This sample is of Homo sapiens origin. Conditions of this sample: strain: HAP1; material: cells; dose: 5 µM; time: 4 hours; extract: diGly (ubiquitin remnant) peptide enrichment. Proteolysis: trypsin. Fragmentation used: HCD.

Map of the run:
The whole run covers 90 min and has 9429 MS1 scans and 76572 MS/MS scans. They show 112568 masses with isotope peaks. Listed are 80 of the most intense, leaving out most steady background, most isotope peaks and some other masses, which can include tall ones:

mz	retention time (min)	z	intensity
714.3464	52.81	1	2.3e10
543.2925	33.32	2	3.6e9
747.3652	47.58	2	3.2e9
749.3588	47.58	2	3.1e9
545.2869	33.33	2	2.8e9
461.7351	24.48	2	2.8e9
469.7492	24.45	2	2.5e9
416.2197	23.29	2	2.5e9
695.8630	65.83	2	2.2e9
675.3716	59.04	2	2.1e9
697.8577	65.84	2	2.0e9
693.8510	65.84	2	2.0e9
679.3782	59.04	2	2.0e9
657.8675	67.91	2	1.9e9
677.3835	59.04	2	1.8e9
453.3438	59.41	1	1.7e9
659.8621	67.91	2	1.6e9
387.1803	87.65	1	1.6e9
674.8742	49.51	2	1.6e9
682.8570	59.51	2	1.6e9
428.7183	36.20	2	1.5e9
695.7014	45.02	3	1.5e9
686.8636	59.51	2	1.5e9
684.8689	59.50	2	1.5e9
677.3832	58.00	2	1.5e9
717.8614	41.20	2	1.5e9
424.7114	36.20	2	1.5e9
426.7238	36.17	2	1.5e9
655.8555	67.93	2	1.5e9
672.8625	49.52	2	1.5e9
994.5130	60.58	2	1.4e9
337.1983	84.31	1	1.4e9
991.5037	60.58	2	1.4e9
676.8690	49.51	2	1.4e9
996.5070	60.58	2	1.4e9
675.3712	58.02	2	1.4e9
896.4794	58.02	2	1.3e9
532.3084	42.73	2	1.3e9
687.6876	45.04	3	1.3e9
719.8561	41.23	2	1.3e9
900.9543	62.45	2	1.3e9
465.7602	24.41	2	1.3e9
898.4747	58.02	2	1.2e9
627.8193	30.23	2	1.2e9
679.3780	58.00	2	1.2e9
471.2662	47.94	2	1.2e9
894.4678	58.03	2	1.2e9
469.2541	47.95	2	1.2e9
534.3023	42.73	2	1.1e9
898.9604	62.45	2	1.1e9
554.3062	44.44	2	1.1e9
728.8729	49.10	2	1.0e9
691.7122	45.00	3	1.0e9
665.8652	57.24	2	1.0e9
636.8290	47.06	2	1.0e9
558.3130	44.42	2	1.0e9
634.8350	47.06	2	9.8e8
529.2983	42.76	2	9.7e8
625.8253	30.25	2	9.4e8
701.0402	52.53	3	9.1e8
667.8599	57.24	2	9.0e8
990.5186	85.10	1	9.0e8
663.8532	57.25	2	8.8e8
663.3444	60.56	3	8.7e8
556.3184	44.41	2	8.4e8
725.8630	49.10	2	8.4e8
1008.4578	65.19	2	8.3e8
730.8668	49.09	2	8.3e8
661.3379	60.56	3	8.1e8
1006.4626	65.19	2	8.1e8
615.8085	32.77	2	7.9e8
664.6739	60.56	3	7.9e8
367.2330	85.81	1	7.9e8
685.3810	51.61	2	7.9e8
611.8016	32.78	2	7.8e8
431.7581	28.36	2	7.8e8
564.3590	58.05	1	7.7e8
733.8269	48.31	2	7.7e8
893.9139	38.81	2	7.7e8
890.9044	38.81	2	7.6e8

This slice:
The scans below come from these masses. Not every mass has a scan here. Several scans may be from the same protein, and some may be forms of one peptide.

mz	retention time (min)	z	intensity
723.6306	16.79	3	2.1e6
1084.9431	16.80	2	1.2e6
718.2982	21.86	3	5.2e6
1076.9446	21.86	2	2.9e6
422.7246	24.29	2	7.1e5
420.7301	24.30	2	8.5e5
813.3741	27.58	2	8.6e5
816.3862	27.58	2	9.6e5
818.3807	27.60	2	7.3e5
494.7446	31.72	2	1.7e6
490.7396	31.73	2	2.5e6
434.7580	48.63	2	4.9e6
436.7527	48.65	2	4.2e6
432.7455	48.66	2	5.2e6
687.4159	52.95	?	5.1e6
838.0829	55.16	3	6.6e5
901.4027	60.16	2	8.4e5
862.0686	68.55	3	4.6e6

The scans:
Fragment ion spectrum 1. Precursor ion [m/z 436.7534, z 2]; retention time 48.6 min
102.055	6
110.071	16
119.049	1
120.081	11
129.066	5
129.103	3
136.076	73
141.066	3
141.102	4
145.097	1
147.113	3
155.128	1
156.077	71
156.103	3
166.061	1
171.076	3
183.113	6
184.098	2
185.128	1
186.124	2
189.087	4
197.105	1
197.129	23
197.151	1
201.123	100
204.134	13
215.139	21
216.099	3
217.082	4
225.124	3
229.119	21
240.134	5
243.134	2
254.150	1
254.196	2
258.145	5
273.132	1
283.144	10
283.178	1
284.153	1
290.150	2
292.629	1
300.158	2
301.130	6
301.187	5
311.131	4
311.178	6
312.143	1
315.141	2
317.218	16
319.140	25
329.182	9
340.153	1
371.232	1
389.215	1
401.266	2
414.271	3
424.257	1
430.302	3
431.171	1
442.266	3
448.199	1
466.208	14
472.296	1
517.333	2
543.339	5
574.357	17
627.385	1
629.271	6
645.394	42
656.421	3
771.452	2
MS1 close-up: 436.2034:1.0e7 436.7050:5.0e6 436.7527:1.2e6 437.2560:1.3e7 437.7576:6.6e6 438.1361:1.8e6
Fragment assignments: 155.128 [y1+], 254.196 [y2+], 401.266 [y3+], 472.296 [y4+], 543.339 [y5+], 656.421 [y6+], 771.452 [y7+], 217.082 [b2+], 189.087 [a2+], 120.081 [Imm-F]
Rank 1: TDIAAFVK[Label:13C(6)15N(2)] (confidence 90%)
Source protein: Dual specificity mitogen-activated protein kinase kinase 3 (MAP2K3, P46734)

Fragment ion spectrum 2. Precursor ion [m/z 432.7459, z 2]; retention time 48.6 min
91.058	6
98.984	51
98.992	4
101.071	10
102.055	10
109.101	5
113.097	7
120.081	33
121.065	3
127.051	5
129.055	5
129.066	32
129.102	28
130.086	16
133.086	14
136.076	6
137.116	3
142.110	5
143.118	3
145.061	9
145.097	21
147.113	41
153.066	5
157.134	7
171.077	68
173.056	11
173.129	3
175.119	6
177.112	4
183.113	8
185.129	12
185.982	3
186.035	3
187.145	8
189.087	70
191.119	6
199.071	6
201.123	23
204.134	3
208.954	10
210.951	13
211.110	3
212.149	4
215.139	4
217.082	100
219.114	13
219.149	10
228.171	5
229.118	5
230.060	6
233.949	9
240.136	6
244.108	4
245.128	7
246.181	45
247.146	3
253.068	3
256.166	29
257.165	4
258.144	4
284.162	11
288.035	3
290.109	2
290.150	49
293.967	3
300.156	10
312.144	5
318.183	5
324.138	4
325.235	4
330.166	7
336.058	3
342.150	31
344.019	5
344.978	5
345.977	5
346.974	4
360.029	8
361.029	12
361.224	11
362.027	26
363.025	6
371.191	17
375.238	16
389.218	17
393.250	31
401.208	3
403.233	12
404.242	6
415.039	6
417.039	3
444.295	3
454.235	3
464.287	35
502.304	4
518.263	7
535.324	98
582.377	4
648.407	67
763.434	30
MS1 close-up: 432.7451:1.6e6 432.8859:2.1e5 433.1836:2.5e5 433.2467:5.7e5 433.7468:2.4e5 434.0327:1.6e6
Relative to scan 1, this peptide measures about 8.01 Da lighter. The peaks in common include that scan's b2+. Shifted by that mass: that scan's y1+ to 147.113, y2+ to 246.181, y3+ to 393.250, y4+ to 464.287, y5+ to 535.324.
Fragment assignments: 147.113 [y1+], 246.181 [y2+], 393.250 [y3+], 464.287 [y4+], 535.324 [y5+], 648.407 [y6+], 763.434 [y7+], 217.082 [b2+], 330.166 [b3+], 129.102 [y1-H2O+], 130.086 [y1-NH3+], 228.171 [y2-H2O+], 375.238 [y3-H2O+], 199.071 [b2-H2O+], 454.235 [b5-H2O+], 189.087 [a2+], 157.134 [int. IA-CO], 185.129 [int. IA], 191.119 [int. AF-CO], 201.123 [int. DI-CO], 219.114 [int. AF], 219.149 [int. FV-CO], 229.118 [int. DI], 247.146 [int. FV], 256.166 [int. IAA], 290.150 [int. AAF], 300.156 [int. DIA], 318.183 [int. AFV], 371.191 [int. DIAA], 389.218 [int. AAFV], 403.233 [int. IAAF], 120.081 [Imm-F]
Rank 1: TDIAAFVK (confidence 99%)
Source protein: Dual specificity mitogen-activated protein kinase kinase 3 (MAP2K3, P46734)

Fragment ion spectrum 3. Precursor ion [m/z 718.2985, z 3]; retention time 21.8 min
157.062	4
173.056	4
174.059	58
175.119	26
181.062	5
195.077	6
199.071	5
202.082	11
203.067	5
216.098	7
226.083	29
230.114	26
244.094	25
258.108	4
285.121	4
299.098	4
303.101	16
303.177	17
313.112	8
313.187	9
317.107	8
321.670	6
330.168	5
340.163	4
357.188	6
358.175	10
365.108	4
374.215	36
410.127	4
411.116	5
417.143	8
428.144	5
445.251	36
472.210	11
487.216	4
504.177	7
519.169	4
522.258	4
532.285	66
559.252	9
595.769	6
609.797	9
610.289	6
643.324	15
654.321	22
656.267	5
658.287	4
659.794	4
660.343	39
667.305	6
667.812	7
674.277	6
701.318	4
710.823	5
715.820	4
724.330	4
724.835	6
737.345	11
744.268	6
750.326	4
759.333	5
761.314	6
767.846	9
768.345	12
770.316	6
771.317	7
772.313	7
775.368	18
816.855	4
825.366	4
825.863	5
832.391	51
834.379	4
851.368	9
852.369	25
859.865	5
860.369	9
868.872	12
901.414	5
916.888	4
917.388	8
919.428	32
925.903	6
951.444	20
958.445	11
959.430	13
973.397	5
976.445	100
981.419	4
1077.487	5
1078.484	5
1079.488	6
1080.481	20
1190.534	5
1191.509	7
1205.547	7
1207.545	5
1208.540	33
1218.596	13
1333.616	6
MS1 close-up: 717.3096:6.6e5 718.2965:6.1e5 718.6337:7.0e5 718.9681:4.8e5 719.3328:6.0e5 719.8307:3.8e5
Fragment assignments: 175.119 [y1+], 303.177 [y2+], 374.215 [y3+], 445.251 [y4+], 532.285 [y5+], 660.343 [y6+], 775.368 [y7+], 832.391 [y8+], 919.428 [y9+], 976.445 [y10+], 1218.596 [y11+], 609.797 [y11++], 1333.616 [y12+], 667.305 [y12++], 724.330 [y13++], 767.846 [y14++], 825.366 [y15++], 868.872 [y16++], 925.903 [y17++], 174.059 [b1+], 303.101 [b2+], 417.143 [b3+], 504.177 [b4+], 357.188 [y3-NH3+], 643.324 [y6-NH3+], 321.670 [y6-H2O++], 901.414 [y9-H2O+], 958.445 [y10-H2O+], 715.820 [y13-NH3++], 759.333 [y14-NH3++], 816.855 [y15-NH3++], 859.865 [y16-H2O++], 860.369 [y16-NH3++], 916.888 [y17-H2O++], 917.388 [y17-NH3++], 981.419 [y18-H2O++], 173.056 [int. GD], 202.082 [int. NS], 203.067 [int. SD], 216.098 [int. QS], 226.083 [int. EN-H2O], 230.114 [int. SAA], 244.094 [int. EN], 299.098 [int. NSD-H2O], 317.107 [int. NSD], 358.175 [int. DK[GG]], 667.812 [y12++ isotope], 724.835 [y13++ isotope], 768.345 [y14++ isotope], 825.863 [y15++ isotope]
Rank 1: [Acetyl]-MENSDSNDK[GG]GSGDQSAAQR (confidence 99%)
Source protein: E3 ubiquitin-protein ligase RLIM (RLIM, Q9NVW2)

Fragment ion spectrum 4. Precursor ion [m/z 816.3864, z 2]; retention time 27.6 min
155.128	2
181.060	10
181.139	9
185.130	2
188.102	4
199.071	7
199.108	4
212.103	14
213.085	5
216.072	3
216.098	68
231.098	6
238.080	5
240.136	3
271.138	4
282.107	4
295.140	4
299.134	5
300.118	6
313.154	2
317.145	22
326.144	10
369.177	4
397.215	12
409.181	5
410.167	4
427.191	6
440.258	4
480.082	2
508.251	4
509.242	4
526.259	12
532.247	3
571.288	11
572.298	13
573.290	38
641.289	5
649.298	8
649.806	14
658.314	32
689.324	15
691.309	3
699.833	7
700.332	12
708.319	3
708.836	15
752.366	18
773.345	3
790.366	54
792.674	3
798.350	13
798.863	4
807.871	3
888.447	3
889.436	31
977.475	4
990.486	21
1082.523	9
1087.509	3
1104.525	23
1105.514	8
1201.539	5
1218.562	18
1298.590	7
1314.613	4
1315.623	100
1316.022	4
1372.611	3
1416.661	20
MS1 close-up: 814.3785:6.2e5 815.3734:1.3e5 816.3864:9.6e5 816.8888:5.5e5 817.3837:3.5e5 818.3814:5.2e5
Fragment assignments: 181.139 [y1+], 397.215 [y3+], 526.259 [y4+], 689.324 [y5+], 790.366 [y6+], 889.436 [y7+], 990.486 [y8+], 1104.525 [y9+], 1218.562 [y10+], 1315.623 [y11+], 658.314 [y11++], 1416.661 [y12+], 708.836 [y12++], 216.098 [b2+], 317.145 [b3+], 508.251 [y4-H2O+], 773.345 [y6-NH3+], 1087.509 [y9-NH3+], 1201.539 [y10-NH3+], 1298.590 [y11-NH3+], 649.806 [y11-NH3++], 699.833 [y12-H2O++], 700.332 [y12-NH3++], 199.071 [b2-NH3+], 299.134 [b3-H2O+], 300.118 [b3-NH3+], 188.102 [a2+], 807.871 [prec-NH3++], 199.108 [int. TP], 212.103 [int. PN], 326.144 [int. PNN], 427.191 [int. TPNN]
Rank 1: SQTPNNTVTYESER[Label:13C(6)] (confidence 99%)
Source protein: E3 ubiquitin-protein ligase RLIM (RLIM, Q9NVW2)

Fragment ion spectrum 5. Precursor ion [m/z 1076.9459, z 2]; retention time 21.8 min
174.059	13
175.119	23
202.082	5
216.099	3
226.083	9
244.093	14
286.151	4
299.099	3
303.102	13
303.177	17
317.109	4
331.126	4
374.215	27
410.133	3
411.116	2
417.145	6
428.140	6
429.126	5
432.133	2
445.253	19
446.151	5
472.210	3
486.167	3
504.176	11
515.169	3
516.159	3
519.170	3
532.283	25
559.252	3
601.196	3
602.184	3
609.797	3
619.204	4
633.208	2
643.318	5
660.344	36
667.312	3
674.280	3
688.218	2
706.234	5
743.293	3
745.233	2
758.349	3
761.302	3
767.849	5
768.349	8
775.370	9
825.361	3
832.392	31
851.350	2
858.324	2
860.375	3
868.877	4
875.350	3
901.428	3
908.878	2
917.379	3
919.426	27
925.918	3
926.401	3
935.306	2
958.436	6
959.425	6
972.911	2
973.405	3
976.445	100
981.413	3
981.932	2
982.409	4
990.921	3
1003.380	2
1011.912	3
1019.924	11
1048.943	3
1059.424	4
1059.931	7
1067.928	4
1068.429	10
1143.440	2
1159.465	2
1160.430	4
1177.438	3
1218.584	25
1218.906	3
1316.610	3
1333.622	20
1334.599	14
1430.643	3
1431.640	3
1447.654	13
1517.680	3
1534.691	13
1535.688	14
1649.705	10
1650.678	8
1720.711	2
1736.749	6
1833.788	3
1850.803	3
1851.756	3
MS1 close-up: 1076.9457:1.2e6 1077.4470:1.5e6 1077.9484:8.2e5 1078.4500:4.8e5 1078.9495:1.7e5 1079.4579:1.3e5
Same neutral mass as scan 3, in a different charge state and at about the same time. The peaks in common include scan 3's y10+, y11+, y11++, y12+, y12++, y14++, y15++ and y16++.
Fragment assignments: 175.119 [y1+], 303.177 [y2+], 374.215 [y3+], 445.253 [y4+], 532.283 [y5+], 660.344 [y6+], 775.370 [y7+], 832.392 [y8+], 919.426 [y9+], 976.445 [y10+], 1218.584 [y11+], 609.797 [y11++], 1333.622 [y12+], 667.312 [y12++], 1447.654 [y13+], 1534.691 [y14+], 767.849 [y14++], 1649.705 [y15+], 825.361 [y15++], 1736.749 [y16+], 868.877 [y16++], 1850.803 [y17+], 174.059 [b1+], 303.102 [b2+], 417.145 [b3+], 504.176 [b4+], 619.204 [b5+], 706.234 [b6+], 935.306 [b8+], 1177.438 [b9+], 286.151 [y2-NH3+], 643.318 [y6-NH3+], 758.349 [y7-NH3+], 958.436 [y10-H2O+], 959.425 [y10-NH3+], 917.379 [y17-NH3++], 981.413 [y18-H2O++], 486.167 [b4-H2O+], 601.196 [b5-H2O+], 602.184 [b5-NH3+], 1068.429 [prec-NH3++], 202.082 [int. NS], 216.099 [int. QS], 226.083 [int. EN-H2O], 244.093 [int. EN], 299.099 [int. NSD-H2O], 317.109 [int. NSD], 331.126 [int. ENS], 446.151 [int. ENSD], 559.252 [int. SNDK[GG]], 768.349 [y14++ isotope], 1535.688 [y14+ isotope]
Rank 1: [Acetyl]-MENSDSNDK[GG]GSGDQSAAQR (confidence 99%)
Source protein: E3 ubiquitin-protein ligase RLIM (RLIM, Q9NVW2)

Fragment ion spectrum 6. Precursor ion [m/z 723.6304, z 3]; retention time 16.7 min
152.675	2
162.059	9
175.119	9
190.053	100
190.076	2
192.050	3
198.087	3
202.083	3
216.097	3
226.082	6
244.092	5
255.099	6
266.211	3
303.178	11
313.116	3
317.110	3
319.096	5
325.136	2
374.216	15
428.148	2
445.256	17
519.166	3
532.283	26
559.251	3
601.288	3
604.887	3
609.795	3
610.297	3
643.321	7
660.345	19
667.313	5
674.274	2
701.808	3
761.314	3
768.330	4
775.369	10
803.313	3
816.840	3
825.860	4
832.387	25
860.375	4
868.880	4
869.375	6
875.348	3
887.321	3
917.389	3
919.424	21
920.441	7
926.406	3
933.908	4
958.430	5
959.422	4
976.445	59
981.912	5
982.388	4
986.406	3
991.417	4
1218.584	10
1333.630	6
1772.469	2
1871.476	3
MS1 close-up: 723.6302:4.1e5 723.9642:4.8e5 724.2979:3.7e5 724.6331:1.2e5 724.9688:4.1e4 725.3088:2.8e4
Relative to scan 5, this peptide measures about 15.99 Da heavier. The peaks in common include scan 5's y7+, y8+, y9+, y10+, y11+, y11++, y12++ and y16++. Moved by the same mass: that scan's b1+ to 190.053, b2+ to 319.096.
Fragment assignments: 175.119 [y1+], 303.178 [y2+], 374.216 [y3+], 445.256 [y4+], 532.283 [y5+], 660.345 [y6+], 775.369 [y7+], 832.387 [y8+], 919.424 [y9+], 976.445 [y10+], 1218.584 [y11+], 609.795 [y11++], 667.313 [y12++], 868.880 [y16++], 190.053 [b1+], 319.096 [b2+], 643.321 [y6-NH3+], 958.430 [y10-H2O+], 959.422 [y10-NH3+], 601.288 [y11-NH3++], 816.840 [y15-NH3++], 917.389 [y17-NH3++], 981.912 [y18-NH3++], 255.099 [b2-CH4SO+], 162.059 [a1+], 198.087 [int. QS-H2O], 202.083 [int. NS], 216.097 [int. QS], 226.082 [int. EN-H2O], 244.092 [int. EN], 317.110 [int. NSD], 559.251 [int. SNDK[GG]], 610.297 [y11++ isotope], 869.375 [y16++ isotope]
Rank 1: [Acetyl]-M[Oxidation]ENSDSNDK[GG]GSGDQSAAQR (confidence 99%)
Source protein: E3 ubiquitin-protein ligase RLIM (RLIM, Q9NVW2)

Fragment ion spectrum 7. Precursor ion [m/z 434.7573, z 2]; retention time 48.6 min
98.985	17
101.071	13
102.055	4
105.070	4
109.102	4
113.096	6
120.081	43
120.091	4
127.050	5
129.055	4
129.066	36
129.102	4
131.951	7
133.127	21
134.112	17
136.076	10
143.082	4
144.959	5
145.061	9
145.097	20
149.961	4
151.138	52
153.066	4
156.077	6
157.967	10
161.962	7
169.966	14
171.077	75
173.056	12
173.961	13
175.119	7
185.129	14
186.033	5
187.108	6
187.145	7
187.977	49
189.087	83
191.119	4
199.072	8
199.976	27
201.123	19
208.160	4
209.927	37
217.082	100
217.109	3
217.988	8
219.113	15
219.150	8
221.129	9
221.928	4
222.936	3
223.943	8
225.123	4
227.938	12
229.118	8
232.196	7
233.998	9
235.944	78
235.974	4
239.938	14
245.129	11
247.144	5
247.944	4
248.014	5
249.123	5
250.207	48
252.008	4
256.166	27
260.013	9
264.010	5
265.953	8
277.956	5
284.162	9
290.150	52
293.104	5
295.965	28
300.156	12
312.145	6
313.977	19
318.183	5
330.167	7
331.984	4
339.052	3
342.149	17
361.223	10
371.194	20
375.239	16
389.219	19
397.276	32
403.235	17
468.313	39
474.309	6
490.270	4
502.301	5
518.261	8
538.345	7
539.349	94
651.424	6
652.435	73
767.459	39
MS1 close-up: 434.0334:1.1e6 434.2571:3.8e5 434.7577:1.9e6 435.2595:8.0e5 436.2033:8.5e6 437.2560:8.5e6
Relative to scan 2, the neutral mass is about 4.02 Da heavier. Recurring here: that scan's b2+ and b3+. Shifted by that mass: scan 2's y1+ to 151.138, y2+ to 250.207, y3+ to 397.276, y4+ to 468.313, y5+ to 539.349.
Fragment assignments: 151.138 [y1+], 250.207 [y2+], 397.276 [y3+], 468.313 [y4+], 539.349 [y5+], 652.435 [y6+], 767.459 [y7+], 217.082 [b2+], 330.167 [b3+], 133.127 [y1-H2O+], 134.112 [y1-NH3+], 232.196 [y2-H2O+], 199.072 [b2-H2O+], 189.087 [a2+], 256.166 [int. IAA], 290.150 [int. AAF], 300.156 [int. DIA], 318.183 [int. AFV], 371.194 [int. DIAA], 389.219 [int. AAFV], 403.235 [int. IAAF], 120.081 [Imm-F]
Rank 1: TDIAAFVK[Label:2H(4)] (confidence 99%)
Source protein: Dual specificity mitogen-activated protein kinase kinase 3 (MAP2K3, P46734)

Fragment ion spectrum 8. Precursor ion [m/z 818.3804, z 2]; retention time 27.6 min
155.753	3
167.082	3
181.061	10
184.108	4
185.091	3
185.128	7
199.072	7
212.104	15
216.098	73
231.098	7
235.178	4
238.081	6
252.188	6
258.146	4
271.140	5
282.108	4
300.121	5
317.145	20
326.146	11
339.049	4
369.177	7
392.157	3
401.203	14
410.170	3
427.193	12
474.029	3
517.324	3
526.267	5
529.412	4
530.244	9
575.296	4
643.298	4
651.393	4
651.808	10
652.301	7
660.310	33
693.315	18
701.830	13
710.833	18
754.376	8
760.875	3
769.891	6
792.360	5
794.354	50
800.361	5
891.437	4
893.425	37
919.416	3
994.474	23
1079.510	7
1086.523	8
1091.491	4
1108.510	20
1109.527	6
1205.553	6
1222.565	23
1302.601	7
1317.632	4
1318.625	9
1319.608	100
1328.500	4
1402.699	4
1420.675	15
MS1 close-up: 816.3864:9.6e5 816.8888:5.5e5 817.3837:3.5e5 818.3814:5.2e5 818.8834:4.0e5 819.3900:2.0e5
Compared with scan 4, this peptide measures about 3.99 Da heavier. Recurring here: that scan's b2+ and b3+. Moved by the same mass: that scan's y1+ to 185.128, y3+ to 401.203, y4+ to 530.244, y5+ to 693.315, y6+ to 794.354.
Fragment assignments: 185.128 [y1+], 401.203 [y3+], 530.244 [y4+], 693.315 [y5+], 794.354 [y6+], 893.425 [y7+], 994.474 [y8+], 1108.510 [y9+], 1222.565 [y10+], 1319.608 [y11+], 660.310 [y11++], 1420.675 [y12+], 710.833 [y12++], 216.098 [b2+], 317.145 [b3+], 1091.491 [y9-NH3+], 1302.601 [y11-NH3+], 701.830 [y12-H2O++], 199.072 [b2-NH3+], 300.121 [b3-NH3+], 184.108 [int. PN-CO], 212.104 [int. PN], 326.146 [int. PNN], 427.193 [int. TPNN]
Rank 1: SQTPNNTVTYESER[Label:13C(6)15N(4)] (confidence 99%)
Source protein: E3 ubiquitin-protein ligase RLIM (RLIM, Q9NVW2)

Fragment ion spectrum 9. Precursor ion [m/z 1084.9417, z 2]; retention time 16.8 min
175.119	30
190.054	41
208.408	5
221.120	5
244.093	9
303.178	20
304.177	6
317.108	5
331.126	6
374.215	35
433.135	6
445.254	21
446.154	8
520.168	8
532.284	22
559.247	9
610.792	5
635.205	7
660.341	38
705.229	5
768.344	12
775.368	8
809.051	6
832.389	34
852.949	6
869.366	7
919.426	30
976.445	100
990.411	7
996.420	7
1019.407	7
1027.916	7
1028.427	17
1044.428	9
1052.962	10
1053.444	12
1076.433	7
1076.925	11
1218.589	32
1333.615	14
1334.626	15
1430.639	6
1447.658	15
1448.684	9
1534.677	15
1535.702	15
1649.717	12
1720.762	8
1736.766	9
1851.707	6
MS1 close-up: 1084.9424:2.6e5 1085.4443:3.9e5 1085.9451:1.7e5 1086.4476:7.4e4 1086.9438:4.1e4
Same neutral mass as scan 6, at another charge and at about the same time. The peaks in common include scan 6's y4+, y5+, y6+, y7+, y8+, y9+, y10+ and y11+.
Fragment assignments: 175.119 [y1+], 303.178 [y2+], 374.215 [y3+], 445.254 [y4+], 532.284 [y5+], 660.341 [y6+], 775.368 [y7+], 832.389 [y8+], 919.426 [y9+], 976.445 [y10+], 1218.589 [y11+], 1333.615 [y12+], 1447.658 [y13+], 1534.677 [y14+], 1649.717 [y15+], 1736.766 [y16+], 990.411 [y18++], 190.054 [b1+], 433.135 [b3+], 520.168 [b4+], 635.205 [b5+], 1430.639 [y13-NH3+], 1076.433 [prec-NH3++], 244.093 [int. EN], 317.108 [int. NSD], 331.126 [int. ENS], 446.154 [int. ENSD], 559.247 [int. SNDK[GG]], 1076.925 [prec-NH3++ isotope], 1334.626 [y12+ isotope]
Rank 1: [Acetyl]-M[Oxidation]ENSDSNDK[GG]GSGDQSAAQR (confidence 99%)
Source protein: E3 ubiquitin-protein ligase RLIM (RLIM, Q9NVW2)

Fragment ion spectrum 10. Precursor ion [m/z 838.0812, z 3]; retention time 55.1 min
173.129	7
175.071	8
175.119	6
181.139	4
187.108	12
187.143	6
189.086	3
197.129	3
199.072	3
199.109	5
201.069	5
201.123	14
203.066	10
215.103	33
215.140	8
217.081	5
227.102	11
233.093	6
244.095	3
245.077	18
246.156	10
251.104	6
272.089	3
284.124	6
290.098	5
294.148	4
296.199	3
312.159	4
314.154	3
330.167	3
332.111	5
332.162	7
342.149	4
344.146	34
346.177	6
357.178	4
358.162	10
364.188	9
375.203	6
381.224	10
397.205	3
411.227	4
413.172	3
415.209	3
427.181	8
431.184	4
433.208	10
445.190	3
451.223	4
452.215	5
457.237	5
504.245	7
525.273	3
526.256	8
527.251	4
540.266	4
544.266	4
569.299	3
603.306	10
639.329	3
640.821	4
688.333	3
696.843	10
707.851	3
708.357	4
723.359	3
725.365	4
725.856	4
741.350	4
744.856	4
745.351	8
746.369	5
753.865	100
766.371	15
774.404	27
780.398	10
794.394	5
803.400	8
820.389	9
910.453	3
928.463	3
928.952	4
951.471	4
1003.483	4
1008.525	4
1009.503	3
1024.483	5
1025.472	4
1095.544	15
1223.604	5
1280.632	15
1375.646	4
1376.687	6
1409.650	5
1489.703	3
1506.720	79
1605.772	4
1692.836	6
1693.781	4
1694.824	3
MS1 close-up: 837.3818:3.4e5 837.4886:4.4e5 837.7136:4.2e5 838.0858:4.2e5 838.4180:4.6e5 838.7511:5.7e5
Fragment assignments: 175.119 [y1+], 246.156 [y2+], 375.203 [y3+], 504.245 [y4+], 603.306 [y5+], 766.371 [y6+], 1008.525 [y7+], 1095.544 [y8+], 1223.604 [y9+], 1280.632 [y10+], 640.821 [y10++], 1409.650 [y11+], 1506.720 [y12+], 753.865 [y12++], 1605.772 [y13+], 803.400 [y13++], 1692.836 [y14+], 928.463 [y15++], 215.103 [b2+], 344.146 [b3+], 457.237 [b4+], 544.266 [b5+], 1489.703 [y12-NH3+], 744.856 [y12-H2O++], 745.351 [y12-NH3++], 794.394 [y13-H2O++], 526.256 [b5-H2O+], 639.329 [b6-H2O+], 187.108 [a2+], 173.129 [int. LS-CO], 197.129 [int. VP], 199.109 [int. PE-CO], 201.123 [int. LS], 217.081 [int. DE-CO], 227.102 [int. PE], 233.093 [int. YS-H2O], 245.077 [int. DE], 251.104 [int. YS], 284.124 [int. PEG], 312.159 [int. ELS-H2O], 330.167 [int. ELS], 346.177 [int. SLY-H2O], 358.162 [int. DEL], 364.188 [int. SLY], 451.223 [int. SLYS], 741.350 [int. PEGQSK[GG]]
Rank 1: VDELSLYSVPEGQSK[GG]YVEEAR (confidence 99%)
Source protein: MICOS complex subunit MIC26 (APOO, Q9BUR5)

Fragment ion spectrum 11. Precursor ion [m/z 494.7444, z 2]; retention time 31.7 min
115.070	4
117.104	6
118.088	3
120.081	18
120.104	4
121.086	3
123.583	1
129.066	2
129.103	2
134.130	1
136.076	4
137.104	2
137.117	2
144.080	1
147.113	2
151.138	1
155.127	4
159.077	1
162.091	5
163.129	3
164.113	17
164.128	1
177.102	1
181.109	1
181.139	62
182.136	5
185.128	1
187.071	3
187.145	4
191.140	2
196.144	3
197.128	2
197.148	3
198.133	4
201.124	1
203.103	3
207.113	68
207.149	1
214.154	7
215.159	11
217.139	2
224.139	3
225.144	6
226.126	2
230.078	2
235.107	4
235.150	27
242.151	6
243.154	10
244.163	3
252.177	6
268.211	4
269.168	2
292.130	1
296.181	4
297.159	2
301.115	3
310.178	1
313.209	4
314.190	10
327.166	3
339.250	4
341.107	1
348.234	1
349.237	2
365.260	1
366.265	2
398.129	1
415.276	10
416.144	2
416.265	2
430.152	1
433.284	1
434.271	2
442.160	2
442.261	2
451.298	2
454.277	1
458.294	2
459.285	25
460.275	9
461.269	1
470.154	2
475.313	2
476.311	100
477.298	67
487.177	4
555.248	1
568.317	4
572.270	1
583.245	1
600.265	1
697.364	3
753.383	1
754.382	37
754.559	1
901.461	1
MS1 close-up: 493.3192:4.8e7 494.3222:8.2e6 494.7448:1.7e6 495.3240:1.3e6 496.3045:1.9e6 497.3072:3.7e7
Fragment assignments: 155.127 [y1+], 268.211 [y2+], 339.250 [y3+], 454.277 [y4+], 568.317 [y5+], 697.364 [y6+], 754.382 [y7+], 901.461 [y8+], 235.107 [b2+], 292.130 [b3+], 137.117 [y1-H2O+], 207.113 [a2+], 301.115 [int. GEN], 416.144 [int. GEND], 120.081 [Imm-F], 121.086 [Imm-F isotope]
Rank 1: SFGENDALK[Label:13C(6)15N(2)] (confidence 95%)
Source protein: E3 ubiquitin-protein ligase RLIM (RLIM, Q9NVW2)

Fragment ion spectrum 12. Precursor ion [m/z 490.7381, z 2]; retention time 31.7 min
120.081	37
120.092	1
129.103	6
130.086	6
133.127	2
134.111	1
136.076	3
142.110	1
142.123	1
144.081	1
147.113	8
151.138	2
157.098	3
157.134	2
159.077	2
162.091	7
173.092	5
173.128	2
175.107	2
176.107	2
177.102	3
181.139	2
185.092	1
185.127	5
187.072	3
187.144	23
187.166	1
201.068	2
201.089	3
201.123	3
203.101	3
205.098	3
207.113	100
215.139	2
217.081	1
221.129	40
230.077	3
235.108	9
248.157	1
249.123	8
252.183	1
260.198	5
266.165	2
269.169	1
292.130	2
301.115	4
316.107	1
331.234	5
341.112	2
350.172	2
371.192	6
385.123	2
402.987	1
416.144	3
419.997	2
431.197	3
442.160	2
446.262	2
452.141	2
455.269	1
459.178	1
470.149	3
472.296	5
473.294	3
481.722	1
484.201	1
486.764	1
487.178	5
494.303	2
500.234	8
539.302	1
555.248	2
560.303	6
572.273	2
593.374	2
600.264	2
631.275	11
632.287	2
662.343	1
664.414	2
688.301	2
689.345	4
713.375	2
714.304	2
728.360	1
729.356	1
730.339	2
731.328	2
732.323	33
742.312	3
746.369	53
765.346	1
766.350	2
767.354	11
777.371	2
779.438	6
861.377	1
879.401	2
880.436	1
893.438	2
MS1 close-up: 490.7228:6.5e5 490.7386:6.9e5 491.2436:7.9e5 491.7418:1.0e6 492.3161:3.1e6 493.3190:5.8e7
Compared with scan 11, the neutral mass is about 8.01 Da lighter. Shared peaks include scan 11's b2+ and b3+. Shifted by that mass: scan 11's y1+ to 147.113, y2+ to 260.198, y3+ to 331.234, y4+ to 446.262, y5+ to 560.303.
Fragment assignments: 147.113 [y1+], 260.198 [y2+], 331.234 [y3+], 446.262 [y4+], 560.303 [y5+], 689.345 [y6+], 746.369 [y7+], 893.438 [y8+], 235.108 [b2+], 292.130 [b3+], 129.103 [y1-H2O+], 130.086 [y1-NH3+], 728.360 [y7-H2O+], 207.113 [a2+], 157.134 [int. AL-CO], 159.077 [int. GE-CO], 177.102 [int. FG-CO], 185.127 [int. AL], 187.072 [int. GE], 205.098 [int. FG], 230.077 [int. ND], 301.115 [int. GEN], 416.144 [int. GEND], 120.081 [Imm-F]
Rank 1: SFGENDALK (confidence 99%)
Source protein: E3 ubiquitin-protein ligase RLIM (RLIM, Q9NVW2)

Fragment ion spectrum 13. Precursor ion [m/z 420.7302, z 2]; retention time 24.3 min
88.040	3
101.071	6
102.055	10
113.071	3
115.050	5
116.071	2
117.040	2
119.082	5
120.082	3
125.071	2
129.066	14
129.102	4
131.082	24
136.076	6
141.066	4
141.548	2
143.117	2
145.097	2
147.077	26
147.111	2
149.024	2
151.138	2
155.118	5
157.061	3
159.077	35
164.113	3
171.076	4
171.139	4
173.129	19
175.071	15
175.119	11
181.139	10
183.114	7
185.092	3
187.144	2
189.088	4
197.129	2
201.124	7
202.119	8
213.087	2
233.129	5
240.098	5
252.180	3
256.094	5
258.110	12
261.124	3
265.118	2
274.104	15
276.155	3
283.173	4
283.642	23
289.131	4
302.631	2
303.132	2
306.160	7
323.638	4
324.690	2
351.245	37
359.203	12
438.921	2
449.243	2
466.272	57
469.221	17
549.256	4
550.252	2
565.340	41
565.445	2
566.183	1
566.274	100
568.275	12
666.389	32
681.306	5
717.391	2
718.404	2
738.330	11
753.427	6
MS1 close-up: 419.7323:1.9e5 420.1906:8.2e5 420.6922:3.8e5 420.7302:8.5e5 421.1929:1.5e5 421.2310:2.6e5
Fragment assignments: 181.139 [y1+], 351.245 [y3+], 466.272 [y4+], 565.340 [y5+], 283.173 [y5++], 666.389 [y6+], 175.071 [b2+], 164.113 [y1-NH3+], 449.243 [y4-NH3+], 324.690 [y6-H2O++], 157.061 [b2-H2O+], 258.110 [b3-H2O+], 147.077 [a2+], 88.040 [Imm-D]
Rank 1: SSTVDGLR[Label:13C(6)] (confidence 99%)
Source protein: Ashwin (C2orf49, Q9BVC5)

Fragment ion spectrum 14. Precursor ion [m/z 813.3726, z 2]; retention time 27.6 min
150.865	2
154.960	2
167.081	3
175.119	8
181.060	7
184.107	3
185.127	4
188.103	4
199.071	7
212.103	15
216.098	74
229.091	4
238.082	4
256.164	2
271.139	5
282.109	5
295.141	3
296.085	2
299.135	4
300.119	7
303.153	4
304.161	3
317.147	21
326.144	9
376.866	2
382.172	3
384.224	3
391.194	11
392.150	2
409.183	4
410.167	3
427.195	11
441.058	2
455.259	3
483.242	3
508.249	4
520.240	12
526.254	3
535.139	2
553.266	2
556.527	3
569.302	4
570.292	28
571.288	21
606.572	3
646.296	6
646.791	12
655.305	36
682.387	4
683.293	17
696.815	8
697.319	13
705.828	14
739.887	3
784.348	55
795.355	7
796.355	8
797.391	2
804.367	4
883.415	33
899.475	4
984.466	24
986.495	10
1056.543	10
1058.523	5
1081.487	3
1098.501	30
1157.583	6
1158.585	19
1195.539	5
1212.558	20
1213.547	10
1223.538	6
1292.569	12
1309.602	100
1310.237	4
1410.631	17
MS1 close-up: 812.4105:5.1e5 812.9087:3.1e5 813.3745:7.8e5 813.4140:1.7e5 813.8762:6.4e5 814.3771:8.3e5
Against scan 4, this peptide measures about 6.03 Da lighter. Shared peaks include that scan's b2+ and b3+. Shifted by that mass: that scan's y3+ to 391.194, y4+ to 520.240, y5+ to 683.293, y6+ to 784.348, y7+ to 883.415.
Fragment assignments: 175.119 [y1+], 304.161 [y2+], 391.194 [y3+], 520.240 [y4+], 683.293 [y5+], 784.348 [y6+], 883.415 [y7+], 984.466 [y8+], 1098.501 [y9+], 1212.558 [y10+], 1309.602 [y11+], 655.305 [y11++], 705.828 [y12++], 216.098 [b2+], 317.147 [b3+], 1081.487 [y9-NH3+], 1292.569 [y11-NH3+], 646.296 [y11-H2O++], 646.791 [y11-NH3++], 697.319 [y12-NH3++], 199.071 [b2-NH3+], 299.135 [b3-H2O+], 300.119 [b3-NH3+], 188.103 [a2+], 804.367 [prec-H2O++], 184.107 [int. PN-CO], 212.103 [int. PN], 229.091 [int. NN], 326.144 [int. PNN], 427.195 [int. TPNN]
Rank 1: SQTPNNTVTYESER (confidence 99%)
Source protein: E3 ubiquitin-protein ligase RLIM (RLIM, Q9NVW2)

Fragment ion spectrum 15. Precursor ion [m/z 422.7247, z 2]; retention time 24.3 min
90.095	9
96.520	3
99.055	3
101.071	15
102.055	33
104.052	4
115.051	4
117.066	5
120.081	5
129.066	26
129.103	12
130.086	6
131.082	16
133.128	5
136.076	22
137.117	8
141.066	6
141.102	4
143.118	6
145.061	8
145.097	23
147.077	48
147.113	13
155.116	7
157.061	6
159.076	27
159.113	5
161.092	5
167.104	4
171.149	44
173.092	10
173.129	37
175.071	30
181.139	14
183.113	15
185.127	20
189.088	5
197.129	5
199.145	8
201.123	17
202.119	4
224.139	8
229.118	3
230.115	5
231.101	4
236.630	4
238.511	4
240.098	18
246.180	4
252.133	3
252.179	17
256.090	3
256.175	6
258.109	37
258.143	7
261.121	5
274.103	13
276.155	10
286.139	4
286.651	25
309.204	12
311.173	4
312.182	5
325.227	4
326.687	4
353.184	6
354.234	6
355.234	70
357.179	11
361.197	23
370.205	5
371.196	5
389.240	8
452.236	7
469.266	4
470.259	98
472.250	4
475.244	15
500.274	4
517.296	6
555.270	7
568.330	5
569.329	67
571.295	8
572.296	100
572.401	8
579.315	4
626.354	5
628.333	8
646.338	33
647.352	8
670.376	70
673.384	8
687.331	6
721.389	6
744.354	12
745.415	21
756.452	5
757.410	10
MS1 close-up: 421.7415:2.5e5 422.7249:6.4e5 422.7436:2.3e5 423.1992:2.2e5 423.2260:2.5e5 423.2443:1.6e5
Compared with scan 13, the neutral mass is about 3.99 Da heavier. Recurring here: scan 13's b2+. Moved by the same mass: that scan's y1+ to 185.127, y3+ to 355.234, y4+ to 470.259, y5+ to 569.329, y6+ to 670.376.
Fragment assignments: 185.127 [y1+], 355.234 [y3+], 470.259 [y4+], 569.329 [y5+], 670.376 [y6+], 757.410 [y7+], 175.071 [b2+], 326.687 [y6-H2O++], 370.205 [y7-H2O++], 157.061 [b2-H2O+], 258.109 [b3-H2O+], 357.179 [b4-H2O+], 147.077 [a2+], 286.139 [int. DGL]
Rank 1: SSTVDGLR[Label:13C(6)15N(4)] (confidence 99%)
Source protein: Ashwin (C2orf49, Q9BVC5)

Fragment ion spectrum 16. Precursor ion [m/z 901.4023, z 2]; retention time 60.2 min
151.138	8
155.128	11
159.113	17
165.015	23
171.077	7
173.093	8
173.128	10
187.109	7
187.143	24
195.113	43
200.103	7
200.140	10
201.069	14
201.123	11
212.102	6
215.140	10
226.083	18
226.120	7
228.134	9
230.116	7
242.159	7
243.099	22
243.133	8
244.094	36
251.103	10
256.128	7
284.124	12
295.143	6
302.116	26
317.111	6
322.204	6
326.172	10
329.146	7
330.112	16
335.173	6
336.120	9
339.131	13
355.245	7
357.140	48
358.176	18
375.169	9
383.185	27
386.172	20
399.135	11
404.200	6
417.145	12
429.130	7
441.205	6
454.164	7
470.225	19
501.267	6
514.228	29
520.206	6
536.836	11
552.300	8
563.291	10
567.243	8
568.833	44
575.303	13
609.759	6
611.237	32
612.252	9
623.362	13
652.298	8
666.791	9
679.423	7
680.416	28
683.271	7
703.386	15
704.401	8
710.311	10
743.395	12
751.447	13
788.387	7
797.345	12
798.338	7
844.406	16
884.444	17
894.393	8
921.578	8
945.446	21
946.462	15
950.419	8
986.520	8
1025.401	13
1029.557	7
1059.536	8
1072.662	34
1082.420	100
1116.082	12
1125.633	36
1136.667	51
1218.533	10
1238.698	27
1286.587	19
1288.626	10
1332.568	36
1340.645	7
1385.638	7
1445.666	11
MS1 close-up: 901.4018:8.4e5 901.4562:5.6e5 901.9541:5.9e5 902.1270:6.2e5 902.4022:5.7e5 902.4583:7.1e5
Fragment assignments: 151.138 [y1+], 322.204 [y3+], 552.300 [y5+], 844.406 [y7+], 945.446 [y8+], 1286.587 [y10+], 1385.638 [y11+], 330.112 [b2+], 417.145 [b3+], 399.135 [b3-H2O+], 302.116 [a2+]
Rank 1: TC[+125.0477]SVC[+125.0477]ITEYTEGNK[+4.0251] (confidence 75%); alternatively other (confidence 25%)
Source protein: E3 ubiquitin-protein ligase RLIM (RLIM, Q9NVW2), if the peptide is right

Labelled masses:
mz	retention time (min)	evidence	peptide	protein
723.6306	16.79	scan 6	[Acetyl]-M[Oxidation]ENSDSNDK[GG]GSGDQSAAQR	RLIM
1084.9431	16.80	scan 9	[Acetyl]-M[Oxidation]ENSDSNDK[GG]GSGDQSAAQR	RLIM
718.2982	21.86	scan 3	[Acetyl]-MENSDSNDK[GG]GSGDQSAAQR	RLIM
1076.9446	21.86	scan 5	[Acetyl]-MENSDSNDK[GG]GSGDQSAAQR	RLIM
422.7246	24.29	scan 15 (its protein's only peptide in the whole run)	SSTVDGLR[Label:13C(6)15N(4)]	C2orf49 (rests on one peptide)
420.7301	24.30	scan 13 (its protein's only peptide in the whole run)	SSTVDGLR[Label:13C(6)]	C2orf49 (rests on one peptide)
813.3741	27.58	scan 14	SQTPNNTVTYESER	RLIM
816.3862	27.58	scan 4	SQTPNNTVTYESER[Label:13C(6)]	RLIM
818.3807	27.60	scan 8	SQTPNNTVTYESER[Label:13C(6)15N(4)]	RLIM
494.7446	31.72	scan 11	SFGENDALK[Label:13C(6)15N(2)]	RLIM
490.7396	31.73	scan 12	SFGENDALK	RLIM
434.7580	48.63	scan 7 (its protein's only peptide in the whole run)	TDIAAFVK[Label:2H(4)]	MAP2K3 (rests on one peptide)
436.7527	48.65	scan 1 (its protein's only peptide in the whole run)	TDIAAFVK[Label:13C(6)15N(2)]	MAP2K3 (rests on one peptide)
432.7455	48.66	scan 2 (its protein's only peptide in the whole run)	TDIAAFVK	MAP2K3 (rests on one peptide)
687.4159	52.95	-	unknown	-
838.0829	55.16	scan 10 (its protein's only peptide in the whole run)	VDELSLYSVPEGQSK[GG]YVEEAR	APOO (rests on one peptide)
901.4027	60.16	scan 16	TC[+125.0477]SVC[+125.0477]ITEYTEGNK[+4.0251] (uncertain)	RLIM, if the peptide is right
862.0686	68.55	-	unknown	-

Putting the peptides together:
- Scans 3, 4, 5, 6, 8, 9, 11, 12 and 14: 3 peptides of E3 ubiquitin-protein ligase RLIM (RLIM, Q9NVW2). These scans cover residues 1-19, 347-360 and 560-568 of its 624 residues. Scan 16 may belong here too.